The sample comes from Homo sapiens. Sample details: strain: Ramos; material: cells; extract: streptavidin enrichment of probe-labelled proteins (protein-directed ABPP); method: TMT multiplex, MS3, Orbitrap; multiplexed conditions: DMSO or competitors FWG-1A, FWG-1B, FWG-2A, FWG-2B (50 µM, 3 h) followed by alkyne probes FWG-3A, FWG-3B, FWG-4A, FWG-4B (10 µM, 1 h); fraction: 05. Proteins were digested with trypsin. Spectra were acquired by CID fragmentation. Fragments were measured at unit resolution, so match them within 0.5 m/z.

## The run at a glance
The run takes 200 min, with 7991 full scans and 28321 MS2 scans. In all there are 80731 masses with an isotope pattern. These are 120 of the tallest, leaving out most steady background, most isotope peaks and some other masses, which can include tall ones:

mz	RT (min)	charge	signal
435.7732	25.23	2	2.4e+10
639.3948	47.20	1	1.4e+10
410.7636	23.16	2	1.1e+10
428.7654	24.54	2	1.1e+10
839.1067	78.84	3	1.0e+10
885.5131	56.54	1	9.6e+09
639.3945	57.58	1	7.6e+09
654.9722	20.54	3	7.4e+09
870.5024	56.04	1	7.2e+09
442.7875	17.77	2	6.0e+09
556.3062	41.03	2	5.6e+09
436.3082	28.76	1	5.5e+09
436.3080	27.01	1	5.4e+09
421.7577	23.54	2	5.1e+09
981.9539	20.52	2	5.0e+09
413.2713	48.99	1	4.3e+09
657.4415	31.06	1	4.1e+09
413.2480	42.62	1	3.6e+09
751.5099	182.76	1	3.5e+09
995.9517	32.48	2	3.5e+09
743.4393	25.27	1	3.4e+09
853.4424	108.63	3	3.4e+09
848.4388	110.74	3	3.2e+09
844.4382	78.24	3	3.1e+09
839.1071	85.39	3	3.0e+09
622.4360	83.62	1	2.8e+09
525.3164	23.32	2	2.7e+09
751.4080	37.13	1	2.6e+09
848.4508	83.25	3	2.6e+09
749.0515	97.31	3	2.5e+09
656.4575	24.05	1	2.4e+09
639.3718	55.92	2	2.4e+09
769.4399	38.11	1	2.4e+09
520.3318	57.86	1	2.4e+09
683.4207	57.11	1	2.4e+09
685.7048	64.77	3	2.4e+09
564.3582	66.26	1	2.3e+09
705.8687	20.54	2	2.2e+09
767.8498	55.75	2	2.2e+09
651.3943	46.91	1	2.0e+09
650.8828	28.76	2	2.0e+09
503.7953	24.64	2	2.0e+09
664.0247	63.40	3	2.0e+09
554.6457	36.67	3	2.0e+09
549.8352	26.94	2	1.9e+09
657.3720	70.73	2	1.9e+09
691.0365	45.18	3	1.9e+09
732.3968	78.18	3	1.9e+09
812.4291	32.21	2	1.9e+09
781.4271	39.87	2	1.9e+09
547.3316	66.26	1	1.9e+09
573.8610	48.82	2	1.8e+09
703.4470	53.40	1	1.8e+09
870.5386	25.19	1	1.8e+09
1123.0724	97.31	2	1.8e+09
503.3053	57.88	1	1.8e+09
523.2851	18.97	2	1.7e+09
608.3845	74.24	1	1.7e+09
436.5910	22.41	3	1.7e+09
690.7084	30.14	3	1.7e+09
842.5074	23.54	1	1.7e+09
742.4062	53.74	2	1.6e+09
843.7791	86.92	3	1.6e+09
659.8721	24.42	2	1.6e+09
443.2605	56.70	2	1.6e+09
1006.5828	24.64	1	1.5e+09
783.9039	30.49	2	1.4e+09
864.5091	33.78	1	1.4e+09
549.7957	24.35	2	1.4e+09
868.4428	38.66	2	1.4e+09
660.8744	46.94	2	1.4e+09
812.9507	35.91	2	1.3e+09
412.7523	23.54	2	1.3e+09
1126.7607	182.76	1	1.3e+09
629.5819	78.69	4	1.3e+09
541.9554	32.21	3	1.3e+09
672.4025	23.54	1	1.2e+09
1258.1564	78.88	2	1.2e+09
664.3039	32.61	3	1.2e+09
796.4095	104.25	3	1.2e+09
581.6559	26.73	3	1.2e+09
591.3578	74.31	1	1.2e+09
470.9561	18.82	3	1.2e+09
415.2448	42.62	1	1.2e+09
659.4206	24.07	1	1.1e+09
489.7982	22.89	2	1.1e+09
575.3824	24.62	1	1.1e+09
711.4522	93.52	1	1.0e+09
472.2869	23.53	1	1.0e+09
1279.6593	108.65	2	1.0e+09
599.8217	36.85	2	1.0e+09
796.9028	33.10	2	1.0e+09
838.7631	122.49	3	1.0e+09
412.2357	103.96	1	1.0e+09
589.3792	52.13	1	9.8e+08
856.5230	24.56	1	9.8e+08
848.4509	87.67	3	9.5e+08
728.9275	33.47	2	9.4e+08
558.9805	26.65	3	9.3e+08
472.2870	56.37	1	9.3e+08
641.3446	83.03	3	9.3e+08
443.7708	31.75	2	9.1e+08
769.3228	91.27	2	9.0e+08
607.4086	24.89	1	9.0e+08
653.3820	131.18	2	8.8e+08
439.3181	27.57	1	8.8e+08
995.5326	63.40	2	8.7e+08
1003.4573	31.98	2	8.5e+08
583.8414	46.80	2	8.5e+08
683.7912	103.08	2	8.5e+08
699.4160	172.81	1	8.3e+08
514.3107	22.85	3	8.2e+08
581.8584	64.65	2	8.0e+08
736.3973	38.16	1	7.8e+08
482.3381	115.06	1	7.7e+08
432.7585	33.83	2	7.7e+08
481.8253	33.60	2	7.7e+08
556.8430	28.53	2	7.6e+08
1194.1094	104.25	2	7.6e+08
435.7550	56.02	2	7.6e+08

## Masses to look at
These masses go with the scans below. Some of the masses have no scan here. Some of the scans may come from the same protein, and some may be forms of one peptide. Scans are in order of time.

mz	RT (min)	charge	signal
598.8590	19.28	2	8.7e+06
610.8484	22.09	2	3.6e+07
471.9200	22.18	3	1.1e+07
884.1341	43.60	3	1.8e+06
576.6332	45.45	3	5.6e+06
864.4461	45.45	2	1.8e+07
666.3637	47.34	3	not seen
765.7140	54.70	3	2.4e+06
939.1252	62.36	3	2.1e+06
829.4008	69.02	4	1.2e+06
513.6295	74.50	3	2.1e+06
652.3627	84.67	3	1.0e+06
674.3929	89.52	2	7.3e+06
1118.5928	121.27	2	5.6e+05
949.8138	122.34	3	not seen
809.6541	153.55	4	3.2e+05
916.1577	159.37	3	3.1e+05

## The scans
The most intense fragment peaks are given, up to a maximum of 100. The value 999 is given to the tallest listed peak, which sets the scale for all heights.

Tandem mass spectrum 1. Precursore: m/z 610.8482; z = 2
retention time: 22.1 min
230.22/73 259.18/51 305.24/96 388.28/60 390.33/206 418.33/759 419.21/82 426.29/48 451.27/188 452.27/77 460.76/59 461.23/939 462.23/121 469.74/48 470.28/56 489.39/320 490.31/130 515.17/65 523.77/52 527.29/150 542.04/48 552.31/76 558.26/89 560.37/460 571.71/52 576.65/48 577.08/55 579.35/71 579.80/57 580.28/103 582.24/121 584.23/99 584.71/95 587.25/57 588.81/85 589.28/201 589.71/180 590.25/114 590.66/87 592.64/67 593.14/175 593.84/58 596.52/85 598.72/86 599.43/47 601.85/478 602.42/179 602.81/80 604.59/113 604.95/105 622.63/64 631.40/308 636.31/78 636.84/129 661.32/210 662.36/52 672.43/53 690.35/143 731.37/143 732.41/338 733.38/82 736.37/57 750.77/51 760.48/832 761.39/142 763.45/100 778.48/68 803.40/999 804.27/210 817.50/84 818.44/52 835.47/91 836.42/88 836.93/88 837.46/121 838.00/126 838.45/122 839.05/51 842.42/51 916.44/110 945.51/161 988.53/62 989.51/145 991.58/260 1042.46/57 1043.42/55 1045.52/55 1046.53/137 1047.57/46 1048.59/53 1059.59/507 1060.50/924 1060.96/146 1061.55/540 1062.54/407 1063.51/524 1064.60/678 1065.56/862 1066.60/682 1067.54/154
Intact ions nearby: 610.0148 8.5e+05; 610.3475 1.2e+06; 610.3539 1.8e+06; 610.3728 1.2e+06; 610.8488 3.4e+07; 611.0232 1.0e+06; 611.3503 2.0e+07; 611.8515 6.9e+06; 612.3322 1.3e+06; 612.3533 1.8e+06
Leading candidate: [TMTpro]-IAQDTVNR
Assignment confidence: 30%
Could also be: [TMTpro]-LAQATQER 20%; [TMTpro]-PSTLGANTR 10%
More than one peptide fits the precursor and some of the fragments.
Assigned peaks (first sequence):
m/z 388.28: y3+
m/z 732.41: y6+
m/z 803.40: y7+
m/z 418.33: b1+
m/z 1046.53: b7+
m/z 587.25: y5-NH3+
m/z 599.43: b3-H2O+
m/z 390.33: a1+
m/z 461.23: a2+
m/z 489.39: b2+ or y4+
m/z 601.85: precursor-H2O++
m/z 419.21: b1+ isotope
m/z 733.38: y6+ isotope
m/z 804.27: y7+ isotope
m/z 1047.57: b7+ isotope

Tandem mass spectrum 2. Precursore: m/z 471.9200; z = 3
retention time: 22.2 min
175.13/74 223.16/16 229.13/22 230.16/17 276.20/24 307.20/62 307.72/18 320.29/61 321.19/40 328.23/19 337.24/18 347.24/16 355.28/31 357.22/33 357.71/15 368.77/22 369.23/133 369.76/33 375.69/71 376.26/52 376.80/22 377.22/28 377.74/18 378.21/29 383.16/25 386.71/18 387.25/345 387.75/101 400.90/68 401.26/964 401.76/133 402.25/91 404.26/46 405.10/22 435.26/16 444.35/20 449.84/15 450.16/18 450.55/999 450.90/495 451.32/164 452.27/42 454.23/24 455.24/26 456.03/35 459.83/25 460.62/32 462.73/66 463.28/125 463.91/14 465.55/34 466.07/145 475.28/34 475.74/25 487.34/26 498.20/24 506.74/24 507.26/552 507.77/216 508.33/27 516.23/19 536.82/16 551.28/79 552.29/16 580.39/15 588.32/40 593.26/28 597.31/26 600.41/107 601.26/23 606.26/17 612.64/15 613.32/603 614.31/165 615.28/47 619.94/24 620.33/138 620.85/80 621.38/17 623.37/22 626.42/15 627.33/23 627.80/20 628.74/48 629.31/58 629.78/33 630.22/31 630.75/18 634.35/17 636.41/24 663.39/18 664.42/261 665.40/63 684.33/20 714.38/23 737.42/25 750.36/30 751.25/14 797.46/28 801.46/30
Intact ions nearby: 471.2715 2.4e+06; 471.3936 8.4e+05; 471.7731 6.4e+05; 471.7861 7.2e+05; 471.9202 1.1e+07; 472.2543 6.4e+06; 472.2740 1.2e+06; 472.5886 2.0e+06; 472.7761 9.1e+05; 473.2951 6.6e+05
Leading candidate: [TMTpro]-VM[Oxidation]IHPDPER
Assignment confidence: 99%
Assigned peaks:
m/z 175.13: y1+
m/z 401.26: y3+
m/z 613.32: y5+
m/z 307.20: y5++
m/z 750.36: y6+
m/z 375.69: y6++
m/z 404.26: b1+
m/z 551.28: b2+
m/z 664.42: b3+
m/z 801.46: b4+
m/z 507.26: b6++
m/z 620.33: b8++
m/z 636.41: a3+
m/z 466.07: precursor-H2O+++
m/z 552.29: b2+ isotope
m/z 614.31: y5+ isotope
m/z 665.40: b3+ isotope
m/z 751.25: y6+ isotope

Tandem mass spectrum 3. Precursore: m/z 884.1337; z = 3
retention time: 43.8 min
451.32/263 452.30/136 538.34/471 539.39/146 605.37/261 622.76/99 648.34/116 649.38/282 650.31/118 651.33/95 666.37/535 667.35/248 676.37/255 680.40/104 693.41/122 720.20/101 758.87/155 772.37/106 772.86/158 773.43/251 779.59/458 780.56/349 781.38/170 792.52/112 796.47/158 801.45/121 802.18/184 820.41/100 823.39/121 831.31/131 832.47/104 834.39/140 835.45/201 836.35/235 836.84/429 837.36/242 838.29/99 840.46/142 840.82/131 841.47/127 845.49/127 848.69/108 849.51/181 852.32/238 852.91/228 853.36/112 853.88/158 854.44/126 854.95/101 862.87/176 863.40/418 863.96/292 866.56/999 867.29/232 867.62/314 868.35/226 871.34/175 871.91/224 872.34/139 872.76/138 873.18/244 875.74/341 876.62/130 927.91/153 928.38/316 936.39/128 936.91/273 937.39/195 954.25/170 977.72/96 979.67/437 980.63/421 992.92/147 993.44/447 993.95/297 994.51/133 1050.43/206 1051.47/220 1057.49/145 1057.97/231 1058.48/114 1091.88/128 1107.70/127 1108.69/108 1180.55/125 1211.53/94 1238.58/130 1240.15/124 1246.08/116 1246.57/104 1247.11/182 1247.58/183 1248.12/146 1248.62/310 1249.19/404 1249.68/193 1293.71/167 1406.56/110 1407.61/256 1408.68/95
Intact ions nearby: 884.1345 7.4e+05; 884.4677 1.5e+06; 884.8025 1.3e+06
Leading candidate: [TMTpro]-QNESATDEINHQSLIQSK[TMTpro]
Assignment confidence: 98%
Assigned peaks:
m/z 451.32: y1+
m/z 538.34: y2+
m/z 666.37: y3+
m/z 779.59: y4+
m/z 979.67: y6+
m/z 1107.70: y7+
m/z 676.37: b3+
m/z 834.39: b5+
m/z 1050.43: b7+
m/z 772.37: b11++
m/z 836.84: b12++
m/z 993.44: b15++
m/z 649.38: y3-NH3+
m/z 539.39: y2+ isotope
m/z 650.31: y3-NH3+ isotope
m/z 667.35: y3+ isotope
m/z 1108.69: y7+ isotope

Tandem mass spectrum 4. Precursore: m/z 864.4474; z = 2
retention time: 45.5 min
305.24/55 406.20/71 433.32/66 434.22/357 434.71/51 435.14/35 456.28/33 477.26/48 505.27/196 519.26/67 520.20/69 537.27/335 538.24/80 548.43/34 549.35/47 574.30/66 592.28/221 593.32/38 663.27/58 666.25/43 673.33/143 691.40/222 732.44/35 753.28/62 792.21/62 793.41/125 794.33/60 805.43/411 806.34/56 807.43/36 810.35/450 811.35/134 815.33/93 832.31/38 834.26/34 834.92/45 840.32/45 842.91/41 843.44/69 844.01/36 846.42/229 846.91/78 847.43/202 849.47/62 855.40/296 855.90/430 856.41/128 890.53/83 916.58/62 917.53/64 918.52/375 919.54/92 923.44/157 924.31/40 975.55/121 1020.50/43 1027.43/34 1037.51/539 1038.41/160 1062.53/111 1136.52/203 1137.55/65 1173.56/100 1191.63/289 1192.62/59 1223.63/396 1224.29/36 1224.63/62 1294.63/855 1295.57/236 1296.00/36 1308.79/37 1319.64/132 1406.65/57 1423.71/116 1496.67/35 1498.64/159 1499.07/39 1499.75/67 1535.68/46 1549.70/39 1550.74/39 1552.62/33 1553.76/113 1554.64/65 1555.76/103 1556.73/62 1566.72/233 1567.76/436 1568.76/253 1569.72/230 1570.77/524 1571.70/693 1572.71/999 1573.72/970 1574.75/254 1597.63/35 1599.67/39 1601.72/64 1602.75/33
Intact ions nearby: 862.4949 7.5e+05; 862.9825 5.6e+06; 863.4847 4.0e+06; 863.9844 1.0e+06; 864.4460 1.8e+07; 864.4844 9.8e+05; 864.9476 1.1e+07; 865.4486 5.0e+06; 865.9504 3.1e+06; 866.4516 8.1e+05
Leading candidate: [TMTpro]-EASVNLGSEQSFR
Assignment confidence: 99%
Assigned peaks:
m/z 537.27: y4+
m/z 666.25: y5+
m/z 753.28: y6+
m/z 810.35: y7+
m/z 923.44: y8+
m/z 1037.51: y9+
m/z 1136.52: y10+
m/z 1223.63: y11+
m/z 1294.63: y12+
m/z 434.22: b1+
m/z 505.27: b2+
m/z 592.28: b3+
m/z 691.40: b4+
m/z 805.43: b5+
m/z 918.52: b6+
m/z 975.55: b7+
m/z 1062.53: b8+
m/z 1191.63: b9+
m/z 1319.64: b10+
m/z 1406.65: b11+
m/z 1553.76: b12+
m/z 305.24: y2-NH3+
m/z 520.20: y4-NH3+
m/z 793.41: y7-NH3+
m/z 1020.50: y9-NH3+
m/z 574.30: b3-H2O+
m/z 673.33: b4-H2O+
m/z 1173.56: b9-H2O+
m/z 1535.68: b12-H2O+
m/z 477.26: a2+
m/z 890.53: a6+
m/z 855.90: precursor-H2O++
m/z 538.24: y4+ isotope
m/z 593.32: b3+ isotope
m/z 794.33: y7-NH3+ isotope
m/z 806.34: b5+ isotope
m/z 811.35: y7+ isotope
m/z 919.54: b6+ isotope
m/z 924.31: y8+ isotope
m/z 1038.41: y9+ isotope
m/z 1137.55: y10+ isotope
m/z 1192.62: b9+ isotope
m/z 1295.57: y12+ isotope
m/z 1554.64: b12+ isotope

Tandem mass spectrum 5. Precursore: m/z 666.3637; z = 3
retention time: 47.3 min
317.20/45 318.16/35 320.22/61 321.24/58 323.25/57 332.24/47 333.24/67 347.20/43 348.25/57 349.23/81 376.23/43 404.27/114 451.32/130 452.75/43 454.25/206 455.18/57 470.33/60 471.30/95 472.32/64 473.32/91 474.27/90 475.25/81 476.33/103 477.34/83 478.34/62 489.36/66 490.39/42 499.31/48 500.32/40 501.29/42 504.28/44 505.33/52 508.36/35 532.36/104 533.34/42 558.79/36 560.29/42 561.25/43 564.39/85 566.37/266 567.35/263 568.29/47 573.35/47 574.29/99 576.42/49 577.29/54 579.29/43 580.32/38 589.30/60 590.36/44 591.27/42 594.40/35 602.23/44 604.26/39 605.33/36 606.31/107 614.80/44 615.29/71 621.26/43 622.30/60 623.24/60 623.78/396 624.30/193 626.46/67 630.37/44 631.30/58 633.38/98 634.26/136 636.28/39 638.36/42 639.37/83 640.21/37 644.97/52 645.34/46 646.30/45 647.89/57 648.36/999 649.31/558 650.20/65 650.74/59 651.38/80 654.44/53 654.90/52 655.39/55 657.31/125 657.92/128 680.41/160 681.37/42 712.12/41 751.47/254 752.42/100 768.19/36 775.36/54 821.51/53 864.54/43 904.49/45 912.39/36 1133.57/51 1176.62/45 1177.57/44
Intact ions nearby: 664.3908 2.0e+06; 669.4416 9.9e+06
Leading candidate: [TMTpro]-VQENEDNLALIHAAR
Assignment confidence: 90%
Assigned peaks:
m/z 317.20: y3+
m/z 454.25: y4+
m/z 680.41: y6+
m/z 751.47: y7+
m/z 864.54: y8+
m/z 404.27: b1+
m/z 532.36: b2+
m/z 775.36: b4+
m/z 904.49: b5+
m/z 1133.57: b7+
m/z 623.78: b8++
m/z 633.38: a3+
m/z 455.18: y4+ isotope
m/z 533.34: b2+ isotope
m/z 681.37: y6+ isotope
m/z 752.42: y7+ isotope

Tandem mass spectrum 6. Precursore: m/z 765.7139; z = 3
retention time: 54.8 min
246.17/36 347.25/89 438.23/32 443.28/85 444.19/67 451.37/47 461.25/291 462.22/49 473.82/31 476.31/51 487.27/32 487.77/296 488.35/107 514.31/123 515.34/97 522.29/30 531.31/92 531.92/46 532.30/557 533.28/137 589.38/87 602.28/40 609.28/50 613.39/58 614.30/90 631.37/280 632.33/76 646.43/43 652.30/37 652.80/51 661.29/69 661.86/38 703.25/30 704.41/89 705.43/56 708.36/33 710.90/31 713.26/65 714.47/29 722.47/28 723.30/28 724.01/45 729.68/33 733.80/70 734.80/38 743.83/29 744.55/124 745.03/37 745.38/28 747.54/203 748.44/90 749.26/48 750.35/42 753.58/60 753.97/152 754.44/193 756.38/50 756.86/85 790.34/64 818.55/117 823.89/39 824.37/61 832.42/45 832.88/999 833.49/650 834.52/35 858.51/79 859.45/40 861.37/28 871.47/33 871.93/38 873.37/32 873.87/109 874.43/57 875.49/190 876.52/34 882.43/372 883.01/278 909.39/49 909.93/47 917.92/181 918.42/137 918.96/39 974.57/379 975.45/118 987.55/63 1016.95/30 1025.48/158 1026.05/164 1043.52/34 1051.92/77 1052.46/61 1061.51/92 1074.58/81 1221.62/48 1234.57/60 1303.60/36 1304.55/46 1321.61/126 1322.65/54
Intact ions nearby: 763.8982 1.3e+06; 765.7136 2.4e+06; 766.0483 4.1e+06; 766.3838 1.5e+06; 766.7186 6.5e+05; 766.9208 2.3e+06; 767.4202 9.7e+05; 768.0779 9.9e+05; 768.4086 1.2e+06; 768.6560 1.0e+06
Leading candidate: [TMTpro]-GNIDGNVSC[Carbamidomethyl]SENLVANTAR
Assignment confidence: 99%
Assigned peaks:
m/z 246.17: y2+
m/z 347.25: y3+
m/z 461.25: y4+
m/z 532.30: y5+
m/z 631.37: y6+
m/z 744.55: y7+
m/z 858.51: y8+
m/z 987.55: y9+
m/z 1074.58: y10+
m/z 1234.57: y11+
m/z 1321.61: y12+
m/z 661.29: y12++
m/z 476.31: b2+
m/z 589.38: b3+
m/z 704.41: b4+
m/z 875.49: b6+
m/z 974.57: b7+
m/z 487.77: b7++
m/z 531.31: b8++
m/z 1221.62: b9+
m/z 832.88: b13++
m/z 882.43: b14++
m/z 917.92: b15++
m/z 1025.48: b17++
m/z 443.28: y4-H2O+
m/z 514.31: y5-H2O+
m/z 613.39: y6-H2O+
m/z 614.30: y6-NH3+
m/z 1043.52: b8-H2O+
m/z 1061.51: b8+ or b18++
m/z 462.22: y4+ isotope
m/z 533.28: y5+ isotope
m/z 632.33: y6+ isotope
m/z 859.45: y8+ isotope
m/z 876.52: b6+ isotope
m/z 975.45: b7+ isotope
m/z 1322.65: y12+ isotope

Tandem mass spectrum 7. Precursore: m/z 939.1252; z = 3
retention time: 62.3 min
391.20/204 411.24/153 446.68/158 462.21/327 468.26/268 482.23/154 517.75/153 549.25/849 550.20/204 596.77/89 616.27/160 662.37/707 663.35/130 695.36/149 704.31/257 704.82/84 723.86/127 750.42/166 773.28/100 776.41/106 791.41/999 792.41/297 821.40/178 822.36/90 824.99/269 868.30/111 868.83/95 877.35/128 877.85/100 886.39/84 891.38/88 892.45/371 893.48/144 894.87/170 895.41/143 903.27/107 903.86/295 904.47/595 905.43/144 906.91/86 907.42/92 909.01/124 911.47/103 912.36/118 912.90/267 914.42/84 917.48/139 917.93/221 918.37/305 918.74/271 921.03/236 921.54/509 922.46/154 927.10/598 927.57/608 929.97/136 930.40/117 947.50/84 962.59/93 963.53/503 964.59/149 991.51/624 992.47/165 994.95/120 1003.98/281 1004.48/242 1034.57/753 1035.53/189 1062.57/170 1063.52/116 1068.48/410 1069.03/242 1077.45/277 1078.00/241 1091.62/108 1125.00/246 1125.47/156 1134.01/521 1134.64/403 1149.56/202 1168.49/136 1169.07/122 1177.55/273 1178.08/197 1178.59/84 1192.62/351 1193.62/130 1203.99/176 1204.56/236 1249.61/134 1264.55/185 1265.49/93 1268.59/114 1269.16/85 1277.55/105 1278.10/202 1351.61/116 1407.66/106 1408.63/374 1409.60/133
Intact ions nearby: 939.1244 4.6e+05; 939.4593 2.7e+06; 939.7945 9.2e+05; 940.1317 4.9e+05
Leading candidate: [TMTpro]-YGPGAAAAAGTGGTGSDSASLELSAESR
Assignment confidence: 99%
Assigned peaks:
m/z 391.20: y3+
m/z 462.21: y4+
m/z 549.25: y5+
m/z 662.37: y6+
m/z 791.41: y7+
m/z 904.47: y8+
m/z 991.51: y9+
m/z 1062.57: y10+
m/z 1149.56: y11+
m/z 1264.55: y12+
m/z 1351.61: y13+
m/z 1408.63: y14+
m/z 891.38: y19++
m/z 927.10: y20++
m/z 962.59: y21++
m/z 468.26: b1+
m/z 750.42: b5+
m/z 821.40: b6+
m/z 892.45: b7+
m/z 963.53: b8+
m/z 1034.57: b9+
m/z 1091.62: b10+
m/z 1192.62: b11+
m/z 1249.61: b12+
m/z 1407.66: b14+
m/z 704.31: b14++
m/z 776.41: b16++
m/z 877.35: b18++
m/z 912.90: b19++
m/z 1077.45: b22++
m/z 1134.01: b23++
m/z 1177.55: b24++
m/z 1277.55: b26++
m/z 550.20: y5+ isotope
m/z 663.35: y6+ isotope
m/z 792.41: y7+ isotope
m/z 822.36: b6+ isotope
m/z 893.48: b7+ isotope
m/z 905.43: y8+ isotope
m/z 964.59: b8+ isotope
m/z 992.47: y9+ isotope
m/z 1035.53: b9+ isotope
m/z 1063.52: y10+ isotope
m/z 1193.62: b11+ isotope
m/z 1265.49: y12+ isotope
m/z 1409.60: y14+ isotope

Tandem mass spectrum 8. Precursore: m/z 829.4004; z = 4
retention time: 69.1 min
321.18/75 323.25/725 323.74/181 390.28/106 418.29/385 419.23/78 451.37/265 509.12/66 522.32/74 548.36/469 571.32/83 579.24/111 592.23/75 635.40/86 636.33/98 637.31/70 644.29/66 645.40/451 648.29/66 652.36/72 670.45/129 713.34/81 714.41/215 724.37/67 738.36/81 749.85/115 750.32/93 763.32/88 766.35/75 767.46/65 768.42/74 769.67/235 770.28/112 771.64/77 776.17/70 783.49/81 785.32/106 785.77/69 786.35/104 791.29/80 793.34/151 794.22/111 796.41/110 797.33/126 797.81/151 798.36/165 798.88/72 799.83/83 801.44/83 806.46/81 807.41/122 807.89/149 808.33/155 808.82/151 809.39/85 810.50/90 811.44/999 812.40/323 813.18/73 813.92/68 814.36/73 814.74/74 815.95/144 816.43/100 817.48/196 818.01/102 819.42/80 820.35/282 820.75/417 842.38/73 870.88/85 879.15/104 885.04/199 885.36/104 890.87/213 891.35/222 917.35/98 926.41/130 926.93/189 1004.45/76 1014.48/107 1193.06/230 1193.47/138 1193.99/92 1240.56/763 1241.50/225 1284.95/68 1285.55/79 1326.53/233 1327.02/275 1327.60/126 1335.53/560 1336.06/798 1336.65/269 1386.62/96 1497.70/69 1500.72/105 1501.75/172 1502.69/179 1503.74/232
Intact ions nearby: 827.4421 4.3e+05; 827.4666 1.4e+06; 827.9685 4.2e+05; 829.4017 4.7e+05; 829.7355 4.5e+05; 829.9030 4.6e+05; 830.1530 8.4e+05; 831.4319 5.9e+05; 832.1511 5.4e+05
Leading candidate: GSHHPDYTALSSGDLGGQAGVDFDPSTPPK[TMTpro]
Assignment confidence: 99%
Assigned peaks:
m/z 451.37: y1+
m/z 548.36: y2+
m/z 645.40: y3+
m/z 323.25: y3++
m/z 713.34: b14++
m/z 770.28: b15++
m/z 798.36: b16++
m/z 926.41: b19++
m/z 1004.45: b21++
m/z 1193.06: b24++
m/z 1284.95: b26++
m/z 1336.06: b27++
m/z 816.43: y5-NH3+
m/z 818.01: b17-H2O++
m/z 766.35: a7+
m/z 890.87: b18++ or b27+++

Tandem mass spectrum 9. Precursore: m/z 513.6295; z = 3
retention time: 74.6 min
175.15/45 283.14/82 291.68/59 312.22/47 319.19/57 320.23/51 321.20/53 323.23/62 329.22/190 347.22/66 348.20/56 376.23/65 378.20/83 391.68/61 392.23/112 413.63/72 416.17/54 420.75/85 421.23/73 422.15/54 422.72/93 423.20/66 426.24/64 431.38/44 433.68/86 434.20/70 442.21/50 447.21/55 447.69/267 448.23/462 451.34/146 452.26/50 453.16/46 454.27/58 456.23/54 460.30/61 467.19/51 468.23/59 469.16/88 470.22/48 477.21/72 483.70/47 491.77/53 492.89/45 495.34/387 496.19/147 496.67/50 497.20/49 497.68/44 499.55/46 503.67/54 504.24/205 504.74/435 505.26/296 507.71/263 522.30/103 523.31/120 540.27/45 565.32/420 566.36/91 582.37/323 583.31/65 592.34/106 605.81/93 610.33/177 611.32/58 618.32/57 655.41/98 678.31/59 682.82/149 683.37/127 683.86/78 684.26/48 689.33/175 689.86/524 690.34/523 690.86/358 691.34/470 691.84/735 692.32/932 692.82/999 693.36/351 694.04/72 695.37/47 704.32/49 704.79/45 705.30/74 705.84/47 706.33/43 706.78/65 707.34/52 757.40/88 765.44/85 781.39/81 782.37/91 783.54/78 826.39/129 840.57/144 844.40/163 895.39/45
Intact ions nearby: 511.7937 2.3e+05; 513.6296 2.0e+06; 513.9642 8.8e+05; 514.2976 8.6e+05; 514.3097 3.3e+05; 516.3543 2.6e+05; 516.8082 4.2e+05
Leading candidate: [TMTpro]-AFSFSLPRPGR
Assignment confidence: 99%
Assigned peaks:
m/z 175.15: y1+
m/z 329.22: y3+
m/z 695.37: y6+
m/z 782.37: y7+
m/z 392.23: y7++
m/z 376.23: b1+
m/z 523.31: b2+
m/z 610.33: b3+
m/z 757.40: b4+
m/z 844.40: b5+
m/z 422.72: b5++
m/z 605.81: b8++
m/z 682.82: b10++
m/z 505.26: b2-H2O+
m/z 592.34: b3-H2O+
m/z 495.34: a2+
m/z 507.71: precursor-H2O+++
m/z 611.32: b3+ isotope

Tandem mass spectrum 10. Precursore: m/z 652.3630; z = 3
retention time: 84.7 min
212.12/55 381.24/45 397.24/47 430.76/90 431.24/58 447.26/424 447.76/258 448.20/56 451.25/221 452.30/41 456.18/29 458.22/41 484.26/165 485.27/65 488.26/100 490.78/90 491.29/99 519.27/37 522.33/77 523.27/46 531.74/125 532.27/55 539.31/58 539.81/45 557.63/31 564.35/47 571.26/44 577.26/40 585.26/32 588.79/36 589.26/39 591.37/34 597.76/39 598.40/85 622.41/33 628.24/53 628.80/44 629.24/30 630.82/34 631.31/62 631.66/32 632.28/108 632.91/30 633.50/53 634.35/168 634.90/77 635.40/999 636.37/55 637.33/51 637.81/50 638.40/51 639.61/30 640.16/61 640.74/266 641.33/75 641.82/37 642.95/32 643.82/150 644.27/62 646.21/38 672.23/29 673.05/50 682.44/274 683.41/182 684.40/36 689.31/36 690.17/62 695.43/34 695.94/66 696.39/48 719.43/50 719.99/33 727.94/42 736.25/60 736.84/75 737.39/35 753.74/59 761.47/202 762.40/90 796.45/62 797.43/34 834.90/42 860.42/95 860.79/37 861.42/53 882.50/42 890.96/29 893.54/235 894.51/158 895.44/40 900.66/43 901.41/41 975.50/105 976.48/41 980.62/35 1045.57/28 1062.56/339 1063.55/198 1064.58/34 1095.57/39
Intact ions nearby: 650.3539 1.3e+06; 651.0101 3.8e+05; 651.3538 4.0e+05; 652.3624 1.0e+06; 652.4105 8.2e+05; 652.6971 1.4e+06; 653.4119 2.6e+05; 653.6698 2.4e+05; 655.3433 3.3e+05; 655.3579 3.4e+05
Leading candidate: [TMTpro]-VDIEVDSPNPTPVLR
Assignment confidence: 99%
Assigned peaks:
m/z 484.26: y4+
m/z 585.26: y5+
m/z 682.44: y6+
m/z 796.45: y7+
m/z 893.54: y8+
m/z 447.26: y8++
m/z 980.62: y9+
m/z 490.78: y9++
m/z 1095.57: y10+
m/z 597.76: y11++
m/z 519.27: b2+
m/z 632.28: b3+
m/z 761.47: b4+
m/z 860.42: b5+
m/z 430.76: b5++
m/z 975.50: b6+
m/z 488.26: b6++
m/z 1062.56: b7+
m/z 531.74: b7++
m/z 485.27: y4+ isotope
m/z 762.40: b4+ isotope
m/z 797.43: y7+ isotope
m/z 894.51: y8+ isotope
m/z 976.48: b6+ isotope
m/z 1063.55: b7+ isotope

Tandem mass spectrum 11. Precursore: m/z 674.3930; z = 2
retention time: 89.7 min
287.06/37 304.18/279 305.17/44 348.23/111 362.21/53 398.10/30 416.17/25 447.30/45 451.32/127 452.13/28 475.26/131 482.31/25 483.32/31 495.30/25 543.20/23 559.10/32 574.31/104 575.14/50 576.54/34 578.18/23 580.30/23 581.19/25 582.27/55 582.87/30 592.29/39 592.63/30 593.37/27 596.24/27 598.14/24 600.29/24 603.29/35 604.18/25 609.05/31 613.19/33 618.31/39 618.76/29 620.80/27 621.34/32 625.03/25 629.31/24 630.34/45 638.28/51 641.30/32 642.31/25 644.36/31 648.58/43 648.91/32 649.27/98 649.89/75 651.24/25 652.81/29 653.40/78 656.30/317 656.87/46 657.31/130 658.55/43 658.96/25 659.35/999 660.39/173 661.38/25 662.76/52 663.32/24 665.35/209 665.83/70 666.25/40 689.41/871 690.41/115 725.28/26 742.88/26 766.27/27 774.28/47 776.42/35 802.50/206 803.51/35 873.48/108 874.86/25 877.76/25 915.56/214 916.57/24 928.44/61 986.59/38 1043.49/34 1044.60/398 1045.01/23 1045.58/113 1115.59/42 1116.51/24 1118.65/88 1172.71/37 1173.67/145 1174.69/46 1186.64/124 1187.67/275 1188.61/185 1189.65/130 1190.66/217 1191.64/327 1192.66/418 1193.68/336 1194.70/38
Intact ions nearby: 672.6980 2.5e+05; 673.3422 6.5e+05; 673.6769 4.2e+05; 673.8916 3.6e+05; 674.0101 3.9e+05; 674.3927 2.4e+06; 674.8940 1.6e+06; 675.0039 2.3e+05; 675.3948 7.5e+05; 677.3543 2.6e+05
Leading candidate: [TMTpro]-GIVDLIEER
Assignment confidence: 99%
Assigned peaks:
m/z 304.18: y2+
m/z 659.35: y5+
m/z 873.48: y7+
m/z 986.59: y8+
m/z 362.21: b1+
m/z 475.26: b2+
m/z 574.31: b3+
m/z 689.41: b4+
m/z 802.50: b5+
m/z 915.56: b6+
m/z 1044.60: b7+
m/z 1173.67: b8+
m/z 416.17: y3-NH3+
m/z 447.30: a2+
m/z 665.35: precursor-H2O++
m/z 575.14: b3+ isotope
m/z 660.39: y5+ isotope
m/z 690.41: b4+ isotope
m/z 803.51: b5+ isotope
m/z 916.57: b6+ isotope
m/z 1174.69: b8+ isotope

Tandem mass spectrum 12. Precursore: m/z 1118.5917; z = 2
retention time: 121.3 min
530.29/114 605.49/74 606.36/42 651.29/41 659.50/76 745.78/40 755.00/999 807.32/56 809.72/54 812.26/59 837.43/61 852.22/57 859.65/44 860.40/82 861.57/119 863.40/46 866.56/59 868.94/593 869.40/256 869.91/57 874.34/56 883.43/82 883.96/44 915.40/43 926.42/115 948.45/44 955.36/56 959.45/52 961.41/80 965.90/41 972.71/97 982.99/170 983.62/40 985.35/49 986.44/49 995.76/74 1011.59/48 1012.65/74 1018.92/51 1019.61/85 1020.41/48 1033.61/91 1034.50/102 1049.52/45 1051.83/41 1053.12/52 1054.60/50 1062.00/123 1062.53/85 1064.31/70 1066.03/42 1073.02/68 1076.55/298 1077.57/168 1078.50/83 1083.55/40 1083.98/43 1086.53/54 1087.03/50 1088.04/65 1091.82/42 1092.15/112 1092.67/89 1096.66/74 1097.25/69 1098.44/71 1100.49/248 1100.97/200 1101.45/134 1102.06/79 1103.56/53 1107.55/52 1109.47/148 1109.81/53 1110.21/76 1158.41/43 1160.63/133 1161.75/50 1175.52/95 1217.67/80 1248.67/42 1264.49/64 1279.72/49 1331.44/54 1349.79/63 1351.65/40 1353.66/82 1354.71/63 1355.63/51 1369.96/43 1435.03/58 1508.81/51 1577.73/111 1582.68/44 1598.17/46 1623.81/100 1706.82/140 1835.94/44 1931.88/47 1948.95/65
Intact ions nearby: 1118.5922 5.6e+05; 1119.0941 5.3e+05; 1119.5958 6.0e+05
Leading candidate: [Acetyl]-AGTLDLDK[TMTpro]GC[Carbamidomethyl]TVEELLR
Assignment confidence: 99%
Assigned peaks:
m/z 530.29: y4+
m/z 1019.61: y8+
m/z 1076.55: y9+
m/z 1508.81: y10+
m/z 755.00: y10++
m/z 1623.81: y11+
m/z 868.94: y12++
m/z 926.42: y13++
m/z 982.99: y14++
m/z 1033.61: y15++
m/z 1062.00: y16++
m/z 1160.63: b8+
m/z 1217.67: b9+
m/z 1577.73: b12+
m/z 1706.82: b13+
m/z 1835.94: b14+
m/z 1948.95: b15+
m/z 1931.88: b15-NH3+
m/z 1109.47: precursor-H2O++
m/z 1020.41: y8+ isotope
m/z 1077.57: y9+ isotope
m/z 1161.75: b8+ isotope

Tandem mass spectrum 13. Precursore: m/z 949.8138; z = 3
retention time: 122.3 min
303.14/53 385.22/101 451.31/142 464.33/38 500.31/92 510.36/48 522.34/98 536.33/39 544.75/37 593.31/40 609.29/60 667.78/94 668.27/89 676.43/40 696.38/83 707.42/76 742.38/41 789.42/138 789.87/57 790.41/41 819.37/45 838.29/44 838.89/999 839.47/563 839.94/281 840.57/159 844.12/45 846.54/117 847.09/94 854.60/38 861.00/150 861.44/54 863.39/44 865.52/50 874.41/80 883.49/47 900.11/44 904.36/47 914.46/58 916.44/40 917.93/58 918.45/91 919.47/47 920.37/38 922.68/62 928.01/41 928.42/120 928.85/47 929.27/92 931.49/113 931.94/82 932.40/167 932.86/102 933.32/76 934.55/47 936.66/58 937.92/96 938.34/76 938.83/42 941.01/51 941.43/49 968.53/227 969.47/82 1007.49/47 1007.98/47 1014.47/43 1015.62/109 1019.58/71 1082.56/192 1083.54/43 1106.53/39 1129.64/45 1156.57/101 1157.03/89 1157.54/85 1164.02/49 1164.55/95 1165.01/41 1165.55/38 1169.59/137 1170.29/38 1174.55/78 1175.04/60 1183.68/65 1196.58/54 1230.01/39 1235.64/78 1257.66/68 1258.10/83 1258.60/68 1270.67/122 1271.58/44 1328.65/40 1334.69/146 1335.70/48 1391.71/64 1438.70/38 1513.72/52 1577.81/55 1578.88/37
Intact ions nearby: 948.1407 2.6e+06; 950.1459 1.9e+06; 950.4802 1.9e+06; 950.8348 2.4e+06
Leading candidate: [TMTpro]-SGNLLETSEVGWTSNPEELDPIR
Assignment confidence: 99%
Assigned peaks:
m/z 385.22: y3+
m/z 500.31: y4+
m/z 742.38: y6+
m/z 968.53: y8+
m/z 1082.56: y9+
m/z 1169.59: y10+
m/z 1270.67: y11+
m/z 1513.72: y13+
m/z 676.43: b4+
m/z 918.45: b6+
m/z 1019.58: b7+
m/z 1106.53: b8+
m/z 1235.64: b9+
m/z 1334.69: b10+
m/z 1391.71: b11+
m/z 696.38: b11++
m/z 1577.81: b12+
m/z 839.47: b13++
m/z 883.49: b14++
m/z 1174.55: b19++
m/z 1438.70: y12-H2O+
m/z 874.41: b14-H2O++
m/z 931.49: b15-H2O++
m/z 789.42: b5+ or b12++
m/z 919.47: b6+ isotope
m/z 969.47: y8+ isotope
m/z 1083.54: y9+ isotope
m/z 1335.70: b10+ isotope
m/z 1578.88: b12+ isotope

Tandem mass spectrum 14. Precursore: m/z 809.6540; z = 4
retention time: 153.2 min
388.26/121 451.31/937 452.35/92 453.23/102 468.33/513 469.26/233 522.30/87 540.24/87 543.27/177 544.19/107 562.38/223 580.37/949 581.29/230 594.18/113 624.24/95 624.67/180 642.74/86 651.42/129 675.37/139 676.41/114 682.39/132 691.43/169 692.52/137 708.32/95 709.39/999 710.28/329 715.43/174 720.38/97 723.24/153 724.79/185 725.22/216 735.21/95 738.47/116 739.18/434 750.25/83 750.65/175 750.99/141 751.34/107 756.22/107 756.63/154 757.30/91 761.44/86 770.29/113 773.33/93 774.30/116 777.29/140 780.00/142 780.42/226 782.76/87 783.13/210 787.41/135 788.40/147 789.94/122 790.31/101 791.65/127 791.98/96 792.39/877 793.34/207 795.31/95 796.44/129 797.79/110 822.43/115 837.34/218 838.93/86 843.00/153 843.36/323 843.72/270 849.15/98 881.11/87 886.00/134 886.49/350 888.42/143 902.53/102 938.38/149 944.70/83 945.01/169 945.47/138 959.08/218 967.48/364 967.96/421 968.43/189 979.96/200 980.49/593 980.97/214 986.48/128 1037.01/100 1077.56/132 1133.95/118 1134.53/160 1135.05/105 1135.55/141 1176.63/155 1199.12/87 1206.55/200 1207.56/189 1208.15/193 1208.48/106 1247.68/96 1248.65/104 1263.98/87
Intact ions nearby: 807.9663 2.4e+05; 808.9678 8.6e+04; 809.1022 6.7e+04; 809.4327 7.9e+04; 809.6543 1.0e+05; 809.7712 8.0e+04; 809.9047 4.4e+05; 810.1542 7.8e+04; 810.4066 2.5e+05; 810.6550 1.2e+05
Leading candidate: [TMTpro]-QELIEC[Carbamidomethyl]VANSDEQLGEM[Oxidation]FLEEK[TMTpro]
Assignment confidence: 99%
Assigned peaks:
m/z 451.31: y1+
m/z 580.37: y2+
m/z 709.39: y3+
m/z 822.43: y4+
m/z 675.37: b3+
m/z 788.40: b4+
m/z 1077.56: b6+
m/z 1176.63: b7+
m/z 1247.68: b8+
m/z 967.96: b14++
m/z 562.38: b2+ or y2-H2O+
m/z 452.35: y1+ isotope
m/z 581.29: y2+ isotope
m/z 710.28: y3+ isotope

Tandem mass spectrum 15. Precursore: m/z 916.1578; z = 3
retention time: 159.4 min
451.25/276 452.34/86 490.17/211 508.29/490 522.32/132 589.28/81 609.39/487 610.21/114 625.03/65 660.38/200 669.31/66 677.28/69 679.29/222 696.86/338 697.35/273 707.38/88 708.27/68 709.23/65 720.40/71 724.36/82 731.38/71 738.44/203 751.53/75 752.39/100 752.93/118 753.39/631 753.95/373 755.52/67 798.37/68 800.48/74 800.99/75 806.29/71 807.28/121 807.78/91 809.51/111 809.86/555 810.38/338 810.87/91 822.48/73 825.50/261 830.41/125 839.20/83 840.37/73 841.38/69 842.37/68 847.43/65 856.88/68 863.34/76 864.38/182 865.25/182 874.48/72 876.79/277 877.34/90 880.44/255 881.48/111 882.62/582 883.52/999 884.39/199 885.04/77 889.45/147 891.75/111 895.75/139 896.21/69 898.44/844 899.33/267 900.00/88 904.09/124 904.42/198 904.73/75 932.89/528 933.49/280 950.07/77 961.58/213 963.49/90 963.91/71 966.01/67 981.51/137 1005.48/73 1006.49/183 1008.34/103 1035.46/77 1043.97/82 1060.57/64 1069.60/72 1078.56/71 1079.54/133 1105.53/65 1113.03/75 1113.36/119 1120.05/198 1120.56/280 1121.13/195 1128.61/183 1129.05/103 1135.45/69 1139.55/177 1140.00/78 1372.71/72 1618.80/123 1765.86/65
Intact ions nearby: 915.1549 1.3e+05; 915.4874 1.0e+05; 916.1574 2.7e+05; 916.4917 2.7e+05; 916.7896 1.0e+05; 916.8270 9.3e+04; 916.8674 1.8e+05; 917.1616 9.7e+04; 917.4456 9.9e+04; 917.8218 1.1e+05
Leading candidate: [TMTpro]-N[Deamidated]SAVETVEQELLFVGSETGK[TMTpro]
Assignment confidence: 95%
Assigned peaks:
m/z 451.25: y1+
m/z 508.29: y2+
m/z 609.39: y3+
m/z 738.44: y4+
m/z 825.50: y5+
m/z 882.62: y6+
m/z 981.51: y7+
m/z 1128.61: y8+
m/z 1035.46: y16++
m/z 677.28: b4+
m/z 1006.49: b7+
m/z 1135.45: b8+
m/z 696.86: b10++
m/z 753.39: b11++
m/z 1618.80: b12+
m/z 809.86: b12++
m/z 1765.86: b13+
m/z 883.52: b13++
m/z 932.89: b14++
m/z 961.58: b15++
m/z 1069.60: b17++
m/z 1120.05: b18++
m/z 720.40: y4-H2O+
m/z 864.38: y6-H2O+
m/z 963.49: y7-H2O+
m/z 660.38: b4-NH3+
m/z 889.45: b6-H2O+
m/z 800.99: b12-H2O++
m/z 874.48: b13-H2O++
m/z 1060.57: b17-H2O++
m/z 1139.55: b19-H2O++
m/z 452.34: y1+ isotope
m/z 610.21: y3+ isotope

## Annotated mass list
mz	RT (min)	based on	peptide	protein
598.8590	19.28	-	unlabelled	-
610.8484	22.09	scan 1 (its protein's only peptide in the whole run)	[TMTpro]-IAQDTVNR (only a guess)	PHF20L1, if the peptide is right (rests on one peptide)
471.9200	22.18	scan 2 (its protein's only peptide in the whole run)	[TMTpro]-VM[Oxidation]IHPDPER	WEE1 (rests on one peptide)
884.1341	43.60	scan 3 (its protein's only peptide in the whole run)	[TMTpro]-QNESATDEINHQSLIQSK[TMTpro]	FAM111B (rests on one peptide)
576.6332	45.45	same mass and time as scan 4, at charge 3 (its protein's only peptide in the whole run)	[TMTpro]-EASVNLGSEQSFR	NLRC5 (rests on one peptide)
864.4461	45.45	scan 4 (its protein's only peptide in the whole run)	[TMTpro]-EASVNLGSEQSFR	NLRC5 (rests on one peptide)
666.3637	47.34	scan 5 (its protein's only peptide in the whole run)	[TMTpro]-VQENEDNLALIHAAR	UVSSA (rests on one peptide)
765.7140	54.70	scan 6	[TMTpro]-GNIDGNVSC[Carbamidomethyl]SENLVANTAR	PHF3
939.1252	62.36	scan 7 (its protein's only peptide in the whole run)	[TMTpro]-YGPGAAAAAGTGGTGSDSASLELSAESR	BEND4 (rests on one peptide)
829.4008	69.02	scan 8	GSHHPDYTALSSGDLGGQAGVDFDPSTPPK[TMTpro]	LZTS1
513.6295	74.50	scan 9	[TMTpro]-AFSFSLPRPGR	RASGRP2
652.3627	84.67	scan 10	[TMTpro]-VDIEVDSPNPTPVLR	CEP192
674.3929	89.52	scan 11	[TMTpro]-GIVDLIEER	GFM1
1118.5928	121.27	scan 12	[Acetyl]-AGTLDLDK[TMTpro]GC[Carbamidomethyl]TVEELLR	RASGRP2
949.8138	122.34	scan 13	[TMTpro]-SGNLLETSEVGWTSNPEELDPIR	CEP192
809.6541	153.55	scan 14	[TMTpro]-QELIEC[Carbamidomethyl]VANSDEQLGEM[Oxidation]FLEEK[TMTpro]	GFM1
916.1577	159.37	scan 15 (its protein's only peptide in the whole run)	[TMTpro]-N[Deamidated]SAVETVEQELLFVGSETGK[TMTpro]	DDX52 (rests on one peptide)

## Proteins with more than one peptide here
- Scans 9 and 12: 2 peptides of RAS guanyl-releasing protein 2 (RASGRP2, Q7LDG7). These scans cover residues 2-18 and 574-584 of its 609 residues.
- Scans 10 and 13: 2 peptides of Centrosomal protein of 192 kDa (CEP192, Q8TEP8). These scans cover residues 1144-1166 and 1620-1634 of its 2537 residues.
- Scans 11 and 14: 2 peptides of Elongation factor G, mitochondrial (GFM1, Q96RP9). These scans cover residues 213-221 and 251-272 of its 751 residues.